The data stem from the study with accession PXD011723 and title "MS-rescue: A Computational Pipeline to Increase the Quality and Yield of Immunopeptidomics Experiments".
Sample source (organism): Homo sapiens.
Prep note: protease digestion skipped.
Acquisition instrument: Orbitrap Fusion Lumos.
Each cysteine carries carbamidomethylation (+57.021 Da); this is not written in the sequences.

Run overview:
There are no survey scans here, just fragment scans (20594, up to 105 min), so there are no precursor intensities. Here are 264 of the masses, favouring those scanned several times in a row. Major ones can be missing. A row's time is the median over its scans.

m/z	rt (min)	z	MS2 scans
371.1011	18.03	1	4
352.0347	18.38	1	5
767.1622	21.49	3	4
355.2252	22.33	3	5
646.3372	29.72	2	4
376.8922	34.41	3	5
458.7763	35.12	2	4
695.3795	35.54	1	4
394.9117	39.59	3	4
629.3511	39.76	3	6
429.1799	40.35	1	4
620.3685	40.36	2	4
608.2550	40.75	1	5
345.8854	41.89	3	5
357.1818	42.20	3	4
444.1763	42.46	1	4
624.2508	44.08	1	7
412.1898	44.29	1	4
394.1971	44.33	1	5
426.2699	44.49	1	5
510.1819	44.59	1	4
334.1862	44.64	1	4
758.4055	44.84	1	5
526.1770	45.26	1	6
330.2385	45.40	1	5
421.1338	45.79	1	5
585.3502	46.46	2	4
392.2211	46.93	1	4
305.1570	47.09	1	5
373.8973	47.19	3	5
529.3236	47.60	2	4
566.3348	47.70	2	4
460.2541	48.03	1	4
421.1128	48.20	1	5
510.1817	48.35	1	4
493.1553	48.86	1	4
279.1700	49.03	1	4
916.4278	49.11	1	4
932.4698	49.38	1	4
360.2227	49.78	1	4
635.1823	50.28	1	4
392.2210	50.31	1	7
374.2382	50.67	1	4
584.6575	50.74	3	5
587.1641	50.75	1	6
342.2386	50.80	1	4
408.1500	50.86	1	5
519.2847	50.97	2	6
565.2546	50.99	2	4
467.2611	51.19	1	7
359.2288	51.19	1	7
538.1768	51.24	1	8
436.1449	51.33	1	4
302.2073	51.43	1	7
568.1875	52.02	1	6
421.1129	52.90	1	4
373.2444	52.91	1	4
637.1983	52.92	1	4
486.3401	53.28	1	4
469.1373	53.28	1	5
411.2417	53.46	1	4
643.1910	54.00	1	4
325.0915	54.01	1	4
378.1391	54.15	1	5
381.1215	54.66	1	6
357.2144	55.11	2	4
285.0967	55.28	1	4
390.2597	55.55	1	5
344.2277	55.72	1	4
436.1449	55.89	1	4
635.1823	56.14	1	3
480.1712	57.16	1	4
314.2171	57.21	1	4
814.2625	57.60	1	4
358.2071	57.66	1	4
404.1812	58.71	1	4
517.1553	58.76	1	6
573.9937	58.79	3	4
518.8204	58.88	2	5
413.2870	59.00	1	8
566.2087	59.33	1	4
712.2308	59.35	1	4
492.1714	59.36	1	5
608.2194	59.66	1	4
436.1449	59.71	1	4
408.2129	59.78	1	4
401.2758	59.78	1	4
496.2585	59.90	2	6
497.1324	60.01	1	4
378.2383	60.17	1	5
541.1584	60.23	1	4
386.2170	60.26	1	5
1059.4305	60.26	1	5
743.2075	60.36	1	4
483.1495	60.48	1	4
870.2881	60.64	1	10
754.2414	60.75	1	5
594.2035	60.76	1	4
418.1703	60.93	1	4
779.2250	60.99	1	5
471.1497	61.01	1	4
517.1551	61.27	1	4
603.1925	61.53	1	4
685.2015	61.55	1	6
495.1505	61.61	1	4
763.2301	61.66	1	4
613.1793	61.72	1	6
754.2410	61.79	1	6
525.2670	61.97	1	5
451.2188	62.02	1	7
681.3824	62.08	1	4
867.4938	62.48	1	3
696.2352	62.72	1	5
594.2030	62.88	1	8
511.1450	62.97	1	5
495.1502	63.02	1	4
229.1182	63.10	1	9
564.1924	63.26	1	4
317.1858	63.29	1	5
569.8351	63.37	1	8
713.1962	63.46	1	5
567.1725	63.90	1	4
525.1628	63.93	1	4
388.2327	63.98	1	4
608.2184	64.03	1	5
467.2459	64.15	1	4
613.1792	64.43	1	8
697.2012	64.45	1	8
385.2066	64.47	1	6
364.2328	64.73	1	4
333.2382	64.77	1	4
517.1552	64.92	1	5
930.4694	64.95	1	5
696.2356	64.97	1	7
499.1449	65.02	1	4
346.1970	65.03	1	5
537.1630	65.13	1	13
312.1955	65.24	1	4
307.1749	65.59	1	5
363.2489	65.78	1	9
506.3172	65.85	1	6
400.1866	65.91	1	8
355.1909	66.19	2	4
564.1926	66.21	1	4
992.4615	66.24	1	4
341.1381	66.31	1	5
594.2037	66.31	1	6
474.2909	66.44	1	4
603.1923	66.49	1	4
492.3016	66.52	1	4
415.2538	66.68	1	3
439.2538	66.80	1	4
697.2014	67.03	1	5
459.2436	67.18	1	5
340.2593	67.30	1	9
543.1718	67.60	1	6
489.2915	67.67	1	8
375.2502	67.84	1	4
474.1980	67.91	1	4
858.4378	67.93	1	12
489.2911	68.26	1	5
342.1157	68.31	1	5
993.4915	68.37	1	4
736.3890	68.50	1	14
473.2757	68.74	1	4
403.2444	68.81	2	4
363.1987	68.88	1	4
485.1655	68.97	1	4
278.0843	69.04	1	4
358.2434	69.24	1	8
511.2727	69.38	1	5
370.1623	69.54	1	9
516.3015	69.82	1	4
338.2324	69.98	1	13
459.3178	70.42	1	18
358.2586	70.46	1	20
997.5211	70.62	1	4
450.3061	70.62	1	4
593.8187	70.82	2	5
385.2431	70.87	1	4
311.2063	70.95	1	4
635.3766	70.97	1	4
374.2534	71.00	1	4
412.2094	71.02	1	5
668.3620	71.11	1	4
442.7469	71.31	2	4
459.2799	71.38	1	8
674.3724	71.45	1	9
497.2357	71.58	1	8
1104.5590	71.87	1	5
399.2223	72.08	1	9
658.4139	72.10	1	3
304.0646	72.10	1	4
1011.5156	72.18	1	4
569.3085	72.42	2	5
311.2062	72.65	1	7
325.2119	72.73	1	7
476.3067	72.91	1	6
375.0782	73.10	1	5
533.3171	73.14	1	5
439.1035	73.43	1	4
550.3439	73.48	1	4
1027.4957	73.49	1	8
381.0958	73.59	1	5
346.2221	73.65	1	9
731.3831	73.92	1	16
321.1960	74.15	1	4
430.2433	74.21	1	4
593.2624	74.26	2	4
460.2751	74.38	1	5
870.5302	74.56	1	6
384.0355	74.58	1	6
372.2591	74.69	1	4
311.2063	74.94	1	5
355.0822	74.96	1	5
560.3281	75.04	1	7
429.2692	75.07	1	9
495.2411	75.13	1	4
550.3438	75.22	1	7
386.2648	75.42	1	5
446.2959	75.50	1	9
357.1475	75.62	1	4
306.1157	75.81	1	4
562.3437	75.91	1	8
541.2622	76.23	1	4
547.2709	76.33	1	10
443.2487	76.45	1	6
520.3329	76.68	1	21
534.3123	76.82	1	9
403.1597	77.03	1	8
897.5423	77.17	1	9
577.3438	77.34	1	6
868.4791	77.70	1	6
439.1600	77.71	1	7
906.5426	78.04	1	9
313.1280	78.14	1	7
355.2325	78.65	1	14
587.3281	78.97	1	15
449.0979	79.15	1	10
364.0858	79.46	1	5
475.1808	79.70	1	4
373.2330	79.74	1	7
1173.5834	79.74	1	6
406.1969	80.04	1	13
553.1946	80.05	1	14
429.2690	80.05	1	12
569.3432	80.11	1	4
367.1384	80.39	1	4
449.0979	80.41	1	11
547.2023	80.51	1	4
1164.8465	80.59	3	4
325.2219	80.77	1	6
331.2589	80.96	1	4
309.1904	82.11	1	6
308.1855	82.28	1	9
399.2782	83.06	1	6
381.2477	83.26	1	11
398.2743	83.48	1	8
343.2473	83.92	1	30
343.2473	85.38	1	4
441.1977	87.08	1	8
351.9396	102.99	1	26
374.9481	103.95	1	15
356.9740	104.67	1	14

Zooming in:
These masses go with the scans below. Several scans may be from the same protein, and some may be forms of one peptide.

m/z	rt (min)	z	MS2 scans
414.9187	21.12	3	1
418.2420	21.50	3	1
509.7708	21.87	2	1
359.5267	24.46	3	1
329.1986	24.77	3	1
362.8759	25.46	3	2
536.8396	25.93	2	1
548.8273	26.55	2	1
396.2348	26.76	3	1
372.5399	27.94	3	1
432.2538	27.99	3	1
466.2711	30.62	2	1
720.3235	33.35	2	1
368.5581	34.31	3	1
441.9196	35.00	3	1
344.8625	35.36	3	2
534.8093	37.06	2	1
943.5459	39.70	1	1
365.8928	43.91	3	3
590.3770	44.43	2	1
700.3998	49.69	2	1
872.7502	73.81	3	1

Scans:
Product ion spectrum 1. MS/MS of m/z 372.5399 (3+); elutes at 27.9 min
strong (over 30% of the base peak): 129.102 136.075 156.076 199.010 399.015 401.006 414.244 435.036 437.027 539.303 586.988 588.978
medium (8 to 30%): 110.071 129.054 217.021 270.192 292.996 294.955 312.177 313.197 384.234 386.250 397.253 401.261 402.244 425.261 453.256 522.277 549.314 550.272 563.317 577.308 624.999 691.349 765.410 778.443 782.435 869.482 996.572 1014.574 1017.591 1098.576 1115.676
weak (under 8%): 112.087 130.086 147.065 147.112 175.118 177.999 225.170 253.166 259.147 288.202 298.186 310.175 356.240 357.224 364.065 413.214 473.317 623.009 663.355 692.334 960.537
Ranked matches: {"RISGYNIRH": 0.99}
Protein: E3 ubiquitin-protein ligase UBR1 (UBR1, Q8IWV7)
Fragment matches: immonium H = 110.071, immonium R-NH3 = 112.087, immonium Y = 136.075, y1 = 156.076, b2-NH3 = 253.166, b2 = 270.192, y2 = 312.177, b3 = 357.224, internal NIR = 384.234, a4 = 386.250, b4 = 414.244, y3 = 425.261, y4-NH3 = 522.277, y4 = 539.303, a5 = 549.314, b5 = 577.308, a6 = 663.355, b6 = 691.349, b8 = 960.537

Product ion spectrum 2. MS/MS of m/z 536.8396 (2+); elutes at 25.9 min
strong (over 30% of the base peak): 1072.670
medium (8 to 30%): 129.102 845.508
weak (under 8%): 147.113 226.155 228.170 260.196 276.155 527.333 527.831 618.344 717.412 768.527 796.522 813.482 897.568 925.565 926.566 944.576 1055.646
Ranked matches: {"KVKVTQELK": 0.99}
Protein: F-BAR and double SH3 domains protein 2 (FCHSD2, O94868)
Fragment matches: y1-H2O = 129.102, y1 = 147.113, b2 = 228.170, y2 = 260.196, prec-H2O^2 = 527.831, y5 = 618.344, y6 = 717.412, b7 = 813.482, y7 = 845.508, b8 = 926.566, y8 = 944.576, prec = 1072.670

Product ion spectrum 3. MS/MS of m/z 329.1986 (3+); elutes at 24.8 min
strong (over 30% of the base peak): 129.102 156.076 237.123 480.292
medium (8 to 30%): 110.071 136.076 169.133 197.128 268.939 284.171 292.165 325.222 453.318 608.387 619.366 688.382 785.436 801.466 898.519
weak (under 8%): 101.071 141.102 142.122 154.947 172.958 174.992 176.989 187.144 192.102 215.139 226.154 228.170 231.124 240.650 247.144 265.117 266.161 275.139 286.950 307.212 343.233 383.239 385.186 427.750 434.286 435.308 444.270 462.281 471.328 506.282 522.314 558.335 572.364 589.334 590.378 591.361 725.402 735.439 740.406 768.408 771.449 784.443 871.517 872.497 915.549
Ranked matches: {"ITYKPVKH": 0.99}
Protein: Small ribosomal subunit protein uS19 (RPS15, P62841)
Fragment matches: immonium H = 110.071, immonium Y = 136.076, y1 = 156.076, a2 = 187.144, b2-H2O = 197.128, b2 = 215.139, y4^2 = 240.650, y2-H2O = 266.161, y2 = 284.171, internal KPV = 325.222, y3 = 383.239, y7-H2O^2 = 427.750, internal KPVK = 453.318, y4-H2O = 462.281, y4 = 480.292, y5-NH3 = 591.361, y5 = 608.387, y6 = 771.449, y7 = 872.497

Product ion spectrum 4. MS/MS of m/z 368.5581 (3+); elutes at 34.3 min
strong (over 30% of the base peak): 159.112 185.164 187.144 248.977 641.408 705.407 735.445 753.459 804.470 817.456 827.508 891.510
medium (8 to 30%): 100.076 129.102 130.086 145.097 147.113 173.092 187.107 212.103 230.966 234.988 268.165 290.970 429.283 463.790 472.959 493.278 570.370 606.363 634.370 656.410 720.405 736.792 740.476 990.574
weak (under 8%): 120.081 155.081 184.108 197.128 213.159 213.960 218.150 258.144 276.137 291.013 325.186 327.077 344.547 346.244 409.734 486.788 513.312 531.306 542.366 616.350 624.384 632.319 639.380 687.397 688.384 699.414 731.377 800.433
Ranked matches: {"IVSVAARM(ox)LK": 0.99}
Protein: Isochorismatase domain-containing protein 2 (ISOC2, Q96AB3)
Fragment matches: y1-H2O = 129.102, y1-NH3 = 130.086, y1 = 147.113, a2 = 185.164, b2 = 213.159, internal SVA = 258.144, y9-H2O^2 = 486.788, y5-CH4SO = 570.370, y5 = 634.370, y6-CH4SO = 641.408, y6-NH3 = 688.384, y6 = 705.407, y7-CH4SO = 740.476, y7 = 804.470, y8-CH4SO = 827.508, y8 = 891.510, y9 = 990.574

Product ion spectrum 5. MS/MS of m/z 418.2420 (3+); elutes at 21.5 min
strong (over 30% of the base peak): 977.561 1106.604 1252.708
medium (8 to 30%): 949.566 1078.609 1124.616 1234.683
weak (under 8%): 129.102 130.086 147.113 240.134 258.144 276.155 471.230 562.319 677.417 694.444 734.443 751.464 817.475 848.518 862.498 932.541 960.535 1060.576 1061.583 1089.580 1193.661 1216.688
Ranked matches: {"RVRGPKGPEEK": 0.99}
Protein: Heterogeneous nuclear ribonucleoprotein U (HNRNPU, Q00839)
Fragment matches: y1-H2O = 129.102, y1-NH3 = 130.086, y1 = 147.113, y2-H2O = 258.144, y2 = 276.155, b6-NH3 = 677.417, b6 = 694.444, b7-NH3 = 734.443, b7 = 751.464, b8 = 848.518, a9 = 949.566, b9-NH3 = 960.535, b9 = 977.561, a10 = 1078.609, b10-NH3 = 1089.580, b10 = 1106.604, prec = 1252.708

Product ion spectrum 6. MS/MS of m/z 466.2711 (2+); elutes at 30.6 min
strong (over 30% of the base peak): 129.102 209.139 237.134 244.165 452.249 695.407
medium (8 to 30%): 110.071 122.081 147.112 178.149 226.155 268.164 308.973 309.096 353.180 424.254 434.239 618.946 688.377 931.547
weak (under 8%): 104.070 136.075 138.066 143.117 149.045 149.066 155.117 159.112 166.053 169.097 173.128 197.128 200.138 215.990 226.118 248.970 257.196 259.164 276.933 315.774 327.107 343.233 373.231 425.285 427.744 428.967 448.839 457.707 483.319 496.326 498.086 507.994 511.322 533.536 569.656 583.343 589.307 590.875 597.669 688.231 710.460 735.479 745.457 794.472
Ranked matches: {"HVPSPAVPK": 0.99}
Protein: Leucine-rich repeat and calponin homology domain-containing protein 1 (LRCH1, Q9Y2L9) (or a close relative)
Fragment matches: immonium H = 110.071, y1-H2O = 129.102, y1 = 147.112, a2 = 209.139, y2-H2O = 226.155, b2 = 237.134, y2 = 244.165, internal PAV = 268.164, y3 = 343.233, internal PSPA = 353.180, internal PSPAV = 452.249, y5 = 511.322, b6 = 589.307, b7 = 688.377, y7 = 695.407, y8 = 794.472

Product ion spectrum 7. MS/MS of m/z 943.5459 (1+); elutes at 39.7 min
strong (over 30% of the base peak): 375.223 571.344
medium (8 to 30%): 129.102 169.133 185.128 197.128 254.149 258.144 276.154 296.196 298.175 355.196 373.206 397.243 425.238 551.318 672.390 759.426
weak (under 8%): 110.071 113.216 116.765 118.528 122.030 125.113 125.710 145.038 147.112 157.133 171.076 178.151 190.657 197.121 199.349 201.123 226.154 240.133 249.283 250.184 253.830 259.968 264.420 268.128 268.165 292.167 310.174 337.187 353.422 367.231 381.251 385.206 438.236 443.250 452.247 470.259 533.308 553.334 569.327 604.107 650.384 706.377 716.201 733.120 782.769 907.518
Ranked matches: {"ALSTPVVEK": 0.99}
Protein: Transcription initiation factor IIE subunit beta (GTF2E2, P29084)
Fragment matches: y1-H2O = 129.102, y1 = 147.112, a2 = 157.133, internal PV-CO = 169.133, b2 = 185.128, internal PV = 197.128, internal LS = 201.123, y2-H2O = 258.144, y2 = 276.154, internal PVV = 296.196, internal TPV = 298.175, b4-H2O = 355.196, b4 = 373.206, y3 = 375.223, internal STPV = 385.206, internal TPVV = 397.243, internal PVVE = 425.238, b5-H2O = 452.247, b5 = 470.259, b6-H2O = 551.318, y5-H2O = 553.334, b6 = 569.327, y5 = 571.344, b7-H2O = 650.384, y6 = 672.390, y7 = 759.426

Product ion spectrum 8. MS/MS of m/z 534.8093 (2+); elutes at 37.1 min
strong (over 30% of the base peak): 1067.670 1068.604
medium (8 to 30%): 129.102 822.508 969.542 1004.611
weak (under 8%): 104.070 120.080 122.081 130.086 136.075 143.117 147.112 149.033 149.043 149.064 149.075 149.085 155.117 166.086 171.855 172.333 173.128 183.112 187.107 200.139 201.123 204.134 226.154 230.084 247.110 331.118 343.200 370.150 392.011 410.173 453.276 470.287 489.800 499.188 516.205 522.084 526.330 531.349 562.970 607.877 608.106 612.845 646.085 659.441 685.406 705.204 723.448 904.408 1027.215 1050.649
Ranked matches: {"VM(ox)YKIITGK": 0.90}
Protein: Serine/threonine-protein kinase TBK1 (TBK1, Q9UHD2)
Fragment matches: y1-H2O = 129.102, y1-NH3 = 130.086, immonium Y = 136.075, y1 = 147.112, b2-CH4SO = 183.112, y2-NH3 = 187.107, y4-NH3^2 = 201.123, y2 = 204.134, b2 = 247.110, b3 = 410.173, y5 = 531.349, y6 = 659.441, y7 = 822.508, y8 = 969.542, prec = 1068.604

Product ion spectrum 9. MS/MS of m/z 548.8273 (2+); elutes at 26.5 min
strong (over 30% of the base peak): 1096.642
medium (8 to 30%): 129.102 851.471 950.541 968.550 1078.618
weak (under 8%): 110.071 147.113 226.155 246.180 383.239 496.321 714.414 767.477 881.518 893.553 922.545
Ranked matches: {"KSNGTIIHVK": 0.99}
Protein: T-cell-specific surface glycoprotein CD28 (CD28, P10747)
Fragment matches: immonium H = 110.071, y1-H2O = 129.102, y1 = 147.113, y2 = 246.180, y3 = 383.239, y4 = 496.321, b7 = 714.414, y7 = 767.477, b8 = 851.471, y8 = 881.518, a9 = 922.545, b9 = 950.541, y9 = 968.550, prec = 1096.642

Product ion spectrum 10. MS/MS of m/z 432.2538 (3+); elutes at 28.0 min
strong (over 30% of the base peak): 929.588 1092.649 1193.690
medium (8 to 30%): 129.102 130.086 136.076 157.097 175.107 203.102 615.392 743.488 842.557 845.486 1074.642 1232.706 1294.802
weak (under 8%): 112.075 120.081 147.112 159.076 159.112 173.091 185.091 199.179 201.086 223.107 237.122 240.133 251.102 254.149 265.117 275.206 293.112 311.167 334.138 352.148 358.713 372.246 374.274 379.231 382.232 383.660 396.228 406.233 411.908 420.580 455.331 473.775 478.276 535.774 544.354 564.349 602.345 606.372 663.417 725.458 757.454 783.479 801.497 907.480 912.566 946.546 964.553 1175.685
Ranked matches: {"TTYSVKARQLK": 0.99}
Protein: Serine/threonine-protein kinase Nek4 (NEK4, P51957)
Fragment matches: y1-H2O = 129.102, y1-NH3 = 130.086, immonium Y = 136.076, y1 = 147.112, a2 = 175.107, b2-H2O = 185.091, b2 = 203.102, internal YS-CO = 223.107, internal TY-CO = 237.122, internal YS = 251.102, internal TY = 265.117, internal TYS-H2O = 334.138, internal TYS = 352.148, y6^2 = 372.246, y4 = 544.354, y5 = 615.392, y6 = 743.488, y7 = 842.557, y8-NH3 = 912.566, y8 = 929.588, y9-H2O = 1074.642, y9 = 1092.649, y10-H2O = 1175.685, y10 = 1193.690

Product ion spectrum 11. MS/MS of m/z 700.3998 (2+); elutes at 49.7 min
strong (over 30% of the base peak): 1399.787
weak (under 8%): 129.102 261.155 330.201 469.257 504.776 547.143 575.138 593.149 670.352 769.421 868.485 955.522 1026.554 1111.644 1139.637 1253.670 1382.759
Ranked matches: {"RVIEGDVVSALNK": 0.99}
Protein: LIM and senescent cell antigen-like-containing domain protein 1 (LIMS1, P48059)
Fragment matches: y1-H2O = 129.102, y2 = 261.155, b9-H2O^2 = 469.257, b10-H2O^2 = 504.776, b6 = 670.352, b7 = 769.421, b8 = 868.485, b9 = 955.522, b10 = 1026.554, a11 = 1111.644, b11 = 1139.637, b12 = 1253.670, prec = 1399.787

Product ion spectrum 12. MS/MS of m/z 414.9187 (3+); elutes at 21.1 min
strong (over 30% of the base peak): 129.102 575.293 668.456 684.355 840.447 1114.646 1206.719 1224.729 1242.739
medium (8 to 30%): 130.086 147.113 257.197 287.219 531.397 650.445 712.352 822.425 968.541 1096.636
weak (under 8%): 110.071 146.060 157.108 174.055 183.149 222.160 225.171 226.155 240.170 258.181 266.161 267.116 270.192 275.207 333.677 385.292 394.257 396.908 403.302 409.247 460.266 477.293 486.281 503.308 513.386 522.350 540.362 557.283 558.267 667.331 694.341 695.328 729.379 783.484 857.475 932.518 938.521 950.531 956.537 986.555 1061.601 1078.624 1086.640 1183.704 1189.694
Ranked matches: not identified

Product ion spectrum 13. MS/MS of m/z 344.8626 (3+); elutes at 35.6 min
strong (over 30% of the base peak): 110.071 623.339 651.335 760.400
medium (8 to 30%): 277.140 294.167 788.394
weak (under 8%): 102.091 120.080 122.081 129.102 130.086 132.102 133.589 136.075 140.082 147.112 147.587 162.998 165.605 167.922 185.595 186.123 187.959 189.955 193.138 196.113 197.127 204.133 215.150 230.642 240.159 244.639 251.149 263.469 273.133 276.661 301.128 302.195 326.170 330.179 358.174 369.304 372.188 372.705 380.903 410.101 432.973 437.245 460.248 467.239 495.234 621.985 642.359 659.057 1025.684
Ranked matches: {"HRPPYHLL": 0.99}
Protein: Enhancer of mRNA-decapping protein 4 (EDC4, Q6P2E9)
Fragment matches: immonium H = 110.071, y1 = 132.102, immonium Y = 136.075, b2^2 = 147.587, b3^2 = 196.113, b4^2 = 244.639, internal HL = 251.149, internal YH-CO = 273.133, b2-NH3 = 277.140, b2 = 294.167, internal YH = 301.128, b5^2 = 326.170, internal PPY = 358.174, internal PPYH = 495.234, a5 = 623.339, y5 = 642.359, b5 = 651.335, a6 = 760.400, b6 = 788.394

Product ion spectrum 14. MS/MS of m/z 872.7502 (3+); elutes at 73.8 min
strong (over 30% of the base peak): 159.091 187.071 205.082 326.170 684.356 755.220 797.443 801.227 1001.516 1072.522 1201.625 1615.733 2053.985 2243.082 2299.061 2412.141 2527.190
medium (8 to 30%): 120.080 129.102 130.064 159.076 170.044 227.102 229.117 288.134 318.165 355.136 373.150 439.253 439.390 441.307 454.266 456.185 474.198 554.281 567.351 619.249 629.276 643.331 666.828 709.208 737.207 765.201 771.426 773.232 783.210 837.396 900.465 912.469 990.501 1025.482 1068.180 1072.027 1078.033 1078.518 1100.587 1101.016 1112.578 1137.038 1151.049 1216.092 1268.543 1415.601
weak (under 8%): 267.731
Ranked matches: {"GEWTYDDATKTFTVTEKPEVIDA": 0.99}
Protein: Immunoglobulin G-binding protein G (spg, P06654, Streptococcus sp.), a common contaminant
Fragment matches: immonium F = 120.080, a2 = 159.076, immonium W = 159.091, b2 = 187.071, y2 = 205.082, internal PE = 227.102, internal EV = 229.117, internal WT = 288.134, y3 = 318.165, internal PEV = 326.170, b3-H2O = 355.136, b3 = 373.150, internal PEVI = 439.253, internal KPEV = 454.266, b4-H2O = 456.185, b4 = 474.198, internal PEVID = 554.281, b5-H2O = 619.249, y6 = 643.331, y7 = 771.426, y8 = 900.465, y18^2 = 990.501, y9 = 1001.516, y19^2 = 1072.027, y10 = 1100.587, y11 = 1201.625, b11 = 1268.543, b12 = 1415.601, b14 = 1615.733, b20 = 2299.061, b21 = 2412.141, b22 = 2527.190

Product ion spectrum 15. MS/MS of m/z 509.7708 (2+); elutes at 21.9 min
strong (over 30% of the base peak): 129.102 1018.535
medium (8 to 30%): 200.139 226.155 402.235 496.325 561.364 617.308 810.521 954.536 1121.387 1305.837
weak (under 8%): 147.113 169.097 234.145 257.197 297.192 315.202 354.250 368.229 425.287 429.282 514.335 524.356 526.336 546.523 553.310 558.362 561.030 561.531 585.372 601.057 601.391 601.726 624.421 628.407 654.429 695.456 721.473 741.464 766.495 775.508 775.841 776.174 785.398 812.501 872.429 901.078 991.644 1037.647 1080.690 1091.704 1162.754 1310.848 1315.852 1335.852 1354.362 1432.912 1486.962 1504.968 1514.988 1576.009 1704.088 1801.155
Ranked matches: no confident match

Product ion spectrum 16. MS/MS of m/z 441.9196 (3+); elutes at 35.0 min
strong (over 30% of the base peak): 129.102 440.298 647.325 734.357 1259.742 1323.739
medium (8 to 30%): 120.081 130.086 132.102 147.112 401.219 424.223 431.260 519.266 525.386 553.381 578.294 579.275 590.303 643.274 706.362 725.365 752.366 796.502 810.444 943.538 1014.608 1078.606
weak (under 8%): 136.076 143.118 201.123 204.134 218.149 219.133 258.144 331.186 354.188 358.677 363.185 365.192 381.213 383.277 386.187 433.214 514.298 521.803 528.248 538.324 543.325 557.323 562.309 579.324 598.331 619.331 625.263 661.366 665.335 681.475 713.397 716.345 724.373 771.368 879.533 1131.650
Ranked matches: {"RLIGIKDM(ox)YAK": 0.99}
Protein: Small ribosomal subunit protein uS5m (MRPS5, P82675)
Fragment matches: y1-H2O = 129.102, y1-NH3 = 130.086, immonium Y = 136.076, y1 = 147.112, y2-NH3 = 201.123, y2 = 218.149, y6-CH4SO^2 = 354.188, y3 = 381.213, b3 = 383.277, y6^2 = 386.187, b4 = 440.298, y9-NH3^2 = 519.266, a5 = 525.386, y4 = 528.248, b5 = 553.381, y5-CH4SO = 579.275, y5-H2O = 625.263, y5 = 643.274, b6 = 681.475, y6 = 771.368, b7 = 796.502, b8 = 943.538, prec = 1323.739

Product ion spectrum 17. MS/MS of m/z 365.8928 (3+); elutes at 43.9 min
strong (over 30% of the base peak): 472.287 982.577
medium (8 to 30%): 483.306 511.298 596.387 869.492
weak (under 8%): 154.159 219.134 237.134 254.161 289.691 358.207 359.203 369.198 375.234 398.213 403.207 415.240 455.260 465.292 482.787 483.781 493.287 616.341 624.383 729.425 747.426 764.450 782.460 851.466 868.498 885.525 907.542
Ranked matches: {"LPRGSIPRSL": 0.99}
Protein: DNA replication licensing factor MCM6 (MCM6, Q14566)
Fragment matches: y2 = 219.134, internal PR = 254.161, y3-NH3 = 358.207, y3 = 375.234, internal PRGS = 398.213, y4-NH3 = 455.260, y4 = 472.287, b9^2 = 482.787, a5 = 483.306, b5-H2O = 493.287, b5 = 511.298, a6 = 596.387, b6 = 624.383, y7 = 729.425, y8-NH3 = 868.498, y8 = 885.525, y9 = 982.577

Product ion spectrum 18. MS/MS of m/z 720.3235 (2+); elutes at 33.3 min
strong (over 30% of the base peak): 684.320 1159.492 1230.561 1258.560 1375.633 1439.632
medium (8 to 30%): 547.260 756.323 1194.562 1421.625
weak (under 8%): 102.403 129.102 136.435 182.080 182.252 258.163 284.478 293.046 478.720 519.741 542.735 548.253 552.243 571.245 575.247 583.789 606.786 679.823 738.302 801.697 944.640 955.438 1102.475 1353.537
Ranked matches: {"FRQDHPSSM(ox)GVY": 0.99}
Protein: RNA-binding protein EWS (EWSR1, Q01844)
Fragment matches: y1 = 182.080, b9-H2O^2 = 542.735, b4 = 547.260, b10-H2O^2 = 571.245, internal PSSM(ox)GV = 575.247, b5 = 684.320, y7 = 756.323, b8 = 955.438, b9 = 1102.475, b10 = 1159.492, b11-CH4SO = 1194.562, a11 = 1230.561, b11 = 1258.560, prec = 1439.632

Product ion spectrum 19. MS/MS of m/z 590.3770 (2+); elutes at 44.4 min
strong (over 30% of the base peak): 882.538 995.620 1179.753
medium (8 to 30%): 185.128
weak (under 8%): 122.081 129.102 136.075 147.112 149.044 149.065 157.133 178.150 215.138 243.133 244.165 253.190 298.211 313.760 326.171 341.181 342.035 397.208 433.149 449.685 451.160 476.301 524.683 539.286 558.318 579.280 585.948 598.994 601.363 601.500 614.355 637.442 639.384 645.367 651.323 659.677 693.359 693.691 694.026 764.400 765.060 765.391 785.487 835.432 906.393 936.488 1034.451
Ranked matches: {"AILPALKQTPK": 0.99}
Protein: Coiled-coil domain-containing protein 74A (CCDC74A, Q96AQ1) (or a close relative)
Fragment matches: y1-H2O = 129.102, y1 = 147.112, a2 = 157.133, b2 = 185.128, y2 = 244.165, b3 = 298.211, y5 = 601.363, internal PALKQT = 639.384, y7 = 785.487, y8 = 882.538, y9 = 995.620

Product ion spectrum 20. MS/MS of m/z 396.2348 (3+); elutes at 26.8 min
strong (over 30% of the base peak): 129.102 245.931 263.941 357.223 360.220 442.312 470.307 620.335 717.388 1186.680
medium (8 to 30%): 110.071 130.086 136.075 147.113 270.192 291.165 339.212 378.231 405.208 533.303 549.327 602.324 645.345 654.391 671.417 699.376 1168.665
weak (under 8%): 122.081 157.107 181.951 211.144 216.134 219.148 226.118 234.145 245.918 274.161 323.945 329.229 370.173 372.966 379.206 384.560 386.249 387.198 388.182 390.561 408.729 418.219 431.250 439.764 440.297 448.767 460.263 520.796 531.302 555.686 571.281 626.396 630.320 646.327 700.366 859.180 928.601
Ranked matches: {"RLSLPSKNGSK": 0.99}
Protein: Histone lysine demethylase PHF8 (PHF8, Q9UPP1)
Fragment matches: y1-H2O = 129.102, y1-NH3 = 130.086, y1 = 147.113, internal LP = 211.144, y2-H2O = 216.134, y2 = 234.145, b2 = 270.192, y3 = 291.165, a3 = 329.229, b3-H2O = 339.212, b3 = 357.223, y4-H2O = 387.198, y4-NH3 = 388.182, prec-NH3^3 = 390.561, y4 = 405.208, b8-H2O^2 = 439.764, a4 = 442.312, b8^2 = 448.767, b4 = 470.307, b10^2 = 520.796, y5 = 533.303, internal PSKNGS = 571.281, y6-H2O = 602.324, y6 = 620.335, a6 = 626.396, b6 = 654.391, y7-H2O = 699.376, y7-NH3 = 700.366, y7 = 717.388, prec = 1186.680

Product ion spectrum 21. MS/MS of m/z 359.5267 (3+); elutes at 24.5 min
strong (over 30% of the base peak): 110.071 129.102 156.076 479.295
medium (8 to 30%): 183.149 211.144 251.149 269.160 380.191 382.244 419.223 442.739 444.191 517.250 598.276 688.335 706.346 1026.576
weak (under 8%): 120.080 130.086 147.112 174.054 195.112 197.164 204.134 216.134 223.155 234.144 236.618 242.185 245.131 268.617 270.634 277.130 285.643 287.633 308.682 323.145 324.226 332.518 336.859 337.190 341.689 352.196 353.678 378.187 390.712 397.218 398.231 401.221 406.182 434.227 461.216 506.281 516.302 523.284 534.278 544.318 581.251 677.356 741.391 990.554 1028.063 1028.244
Ranked matches: {"KM(ox)ANHPLLH": 0.99}
Protein: SWI/SNF-related matrix-associated actin-dependent regulator of chromatin subfamily A containing DEAD/H box 1 (SMARCAD1, Q9H4L7)
Fragment matches: immonium H = 110.071, y1 = 156.076, internal PL-CO = 183.149, internal PL = 211.144, y2-H2O = 251.149, y2 = 269.160, y5^2 = 308.682, internal ANH = 323.145, internal PLL = 324.226, y3 = 382.244, b4-CH4SO = 397.218, y7^2 = 401.221, b4-NH3 = 444.191, b4 = 461.216, y4 = 479.295, b5-CH4SO = 534.278, b5-NH3 = 581.251, b5 = 598.276

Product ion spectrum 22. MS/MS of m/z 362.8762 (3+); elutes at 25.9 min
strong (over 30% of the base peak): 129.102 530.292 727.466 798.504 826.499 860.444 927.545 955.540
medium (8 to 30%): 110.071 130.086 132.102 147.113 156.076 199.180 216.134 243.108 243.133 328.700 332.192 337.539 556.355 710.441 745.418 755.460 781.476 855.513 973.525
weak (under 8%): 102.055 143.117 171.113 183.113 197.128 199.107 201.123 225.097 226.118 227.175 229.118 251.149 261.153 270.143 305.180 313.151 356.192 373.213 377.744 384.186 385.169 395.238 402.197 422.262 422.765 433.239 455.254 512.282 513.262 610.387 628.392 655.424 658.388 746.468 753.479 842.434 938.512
Ranked matches: {"ILDSKPTANK": 0.99}
Protein: Coronin-1C (CORO1C, Q9ULV4)
Fragment matches: y1-H2O = 129.102, y1-NH3 = 130.086, y1 = 147.113, a2 = 199.180, b2 = 227.175, y2 = 261.153, internal PTA = 270.143, y3 = 332.192, y7^2 = 373.213, internal PTAN = 384.186, y4 = 433.239, y5-H2O = 512.282, y5-NH3 = 513.262, y5 = 530.292, y6 = 658.388, y7 = 745.418, y8-H2O = 842.434, y8 = 860.444, y9 = 973.525

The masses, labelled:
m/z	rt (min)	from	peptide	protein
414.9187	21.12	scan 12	unknown	-
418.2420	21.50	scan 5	RVRGPKGPEEK	HNRNPU
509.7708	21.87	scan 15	unknown	-
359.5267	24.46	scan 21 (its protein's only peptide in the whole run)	KM(ox)ANHPLLH	SMARCAD1 (rests on one peptide)
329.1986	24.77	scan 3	ITYKPVKH	RPS15
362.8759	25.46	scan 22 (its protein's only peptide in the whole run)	ILDSKPTANK	CORO1C (rests on one peptide)
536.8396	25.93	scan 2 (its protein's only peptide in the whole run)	KVKVTQELK	FCHSD2 (rests on one peptide)
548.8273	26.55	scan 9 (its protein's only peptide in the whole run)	KSNGTIIHVK	CD28 (rests on one peptide)
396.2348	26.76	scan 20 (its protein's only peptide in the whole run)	RLSLPSKNGSK	PHF8 (rests on one peptide)
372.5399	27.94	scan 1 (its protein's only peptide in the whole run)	RISGYNIRH	UBR1 (rests on one peptide)
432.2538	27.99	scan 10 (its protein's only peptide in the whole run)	TTYSVKARQLK	NEK4 (rests on one peptide)
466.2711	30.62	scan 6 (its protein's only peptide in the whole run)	HVPSPAVPK	LRCH1 (or a close relative) (rests on one peptide)
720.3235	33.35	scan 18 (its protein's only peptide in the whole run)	FRQDHPSSM(ox)GVY	EWSR1 (rests on one peptide)
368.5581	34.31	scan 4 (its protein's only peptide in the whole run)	IVSVAARM(ox)LK	ISOC2 (rests on one peptide)
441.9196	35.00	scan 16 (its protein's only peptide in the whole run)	RLIGIKDM(ox)YAK	MRPS5 (rests on one peptide)
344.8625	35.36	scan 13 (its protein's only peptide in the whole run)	HRPPYHLL	EDC4 (rests on one peptide)
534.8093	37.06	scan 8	VM(ox)YKIITGK	TBK1
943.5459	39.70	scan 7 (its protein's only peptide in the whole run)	ALSTPVVEK	GTF2E2 (rests on one peptide)
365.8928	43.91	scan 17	LPRGSIPRSL	MCM6
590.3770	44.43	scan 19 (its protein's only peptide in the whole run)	AILPALKQTPK	CCDC74A (or a close relative) (rests on one peptide)
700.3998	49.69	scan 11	RVIEGDVVSALNK	LIMS1
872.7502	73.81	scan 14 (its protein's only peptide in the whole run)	GEWTYDDATKTFTVTEKPEVIDA	spg of Streptococcus sp., a contaminant (rests on one peptide)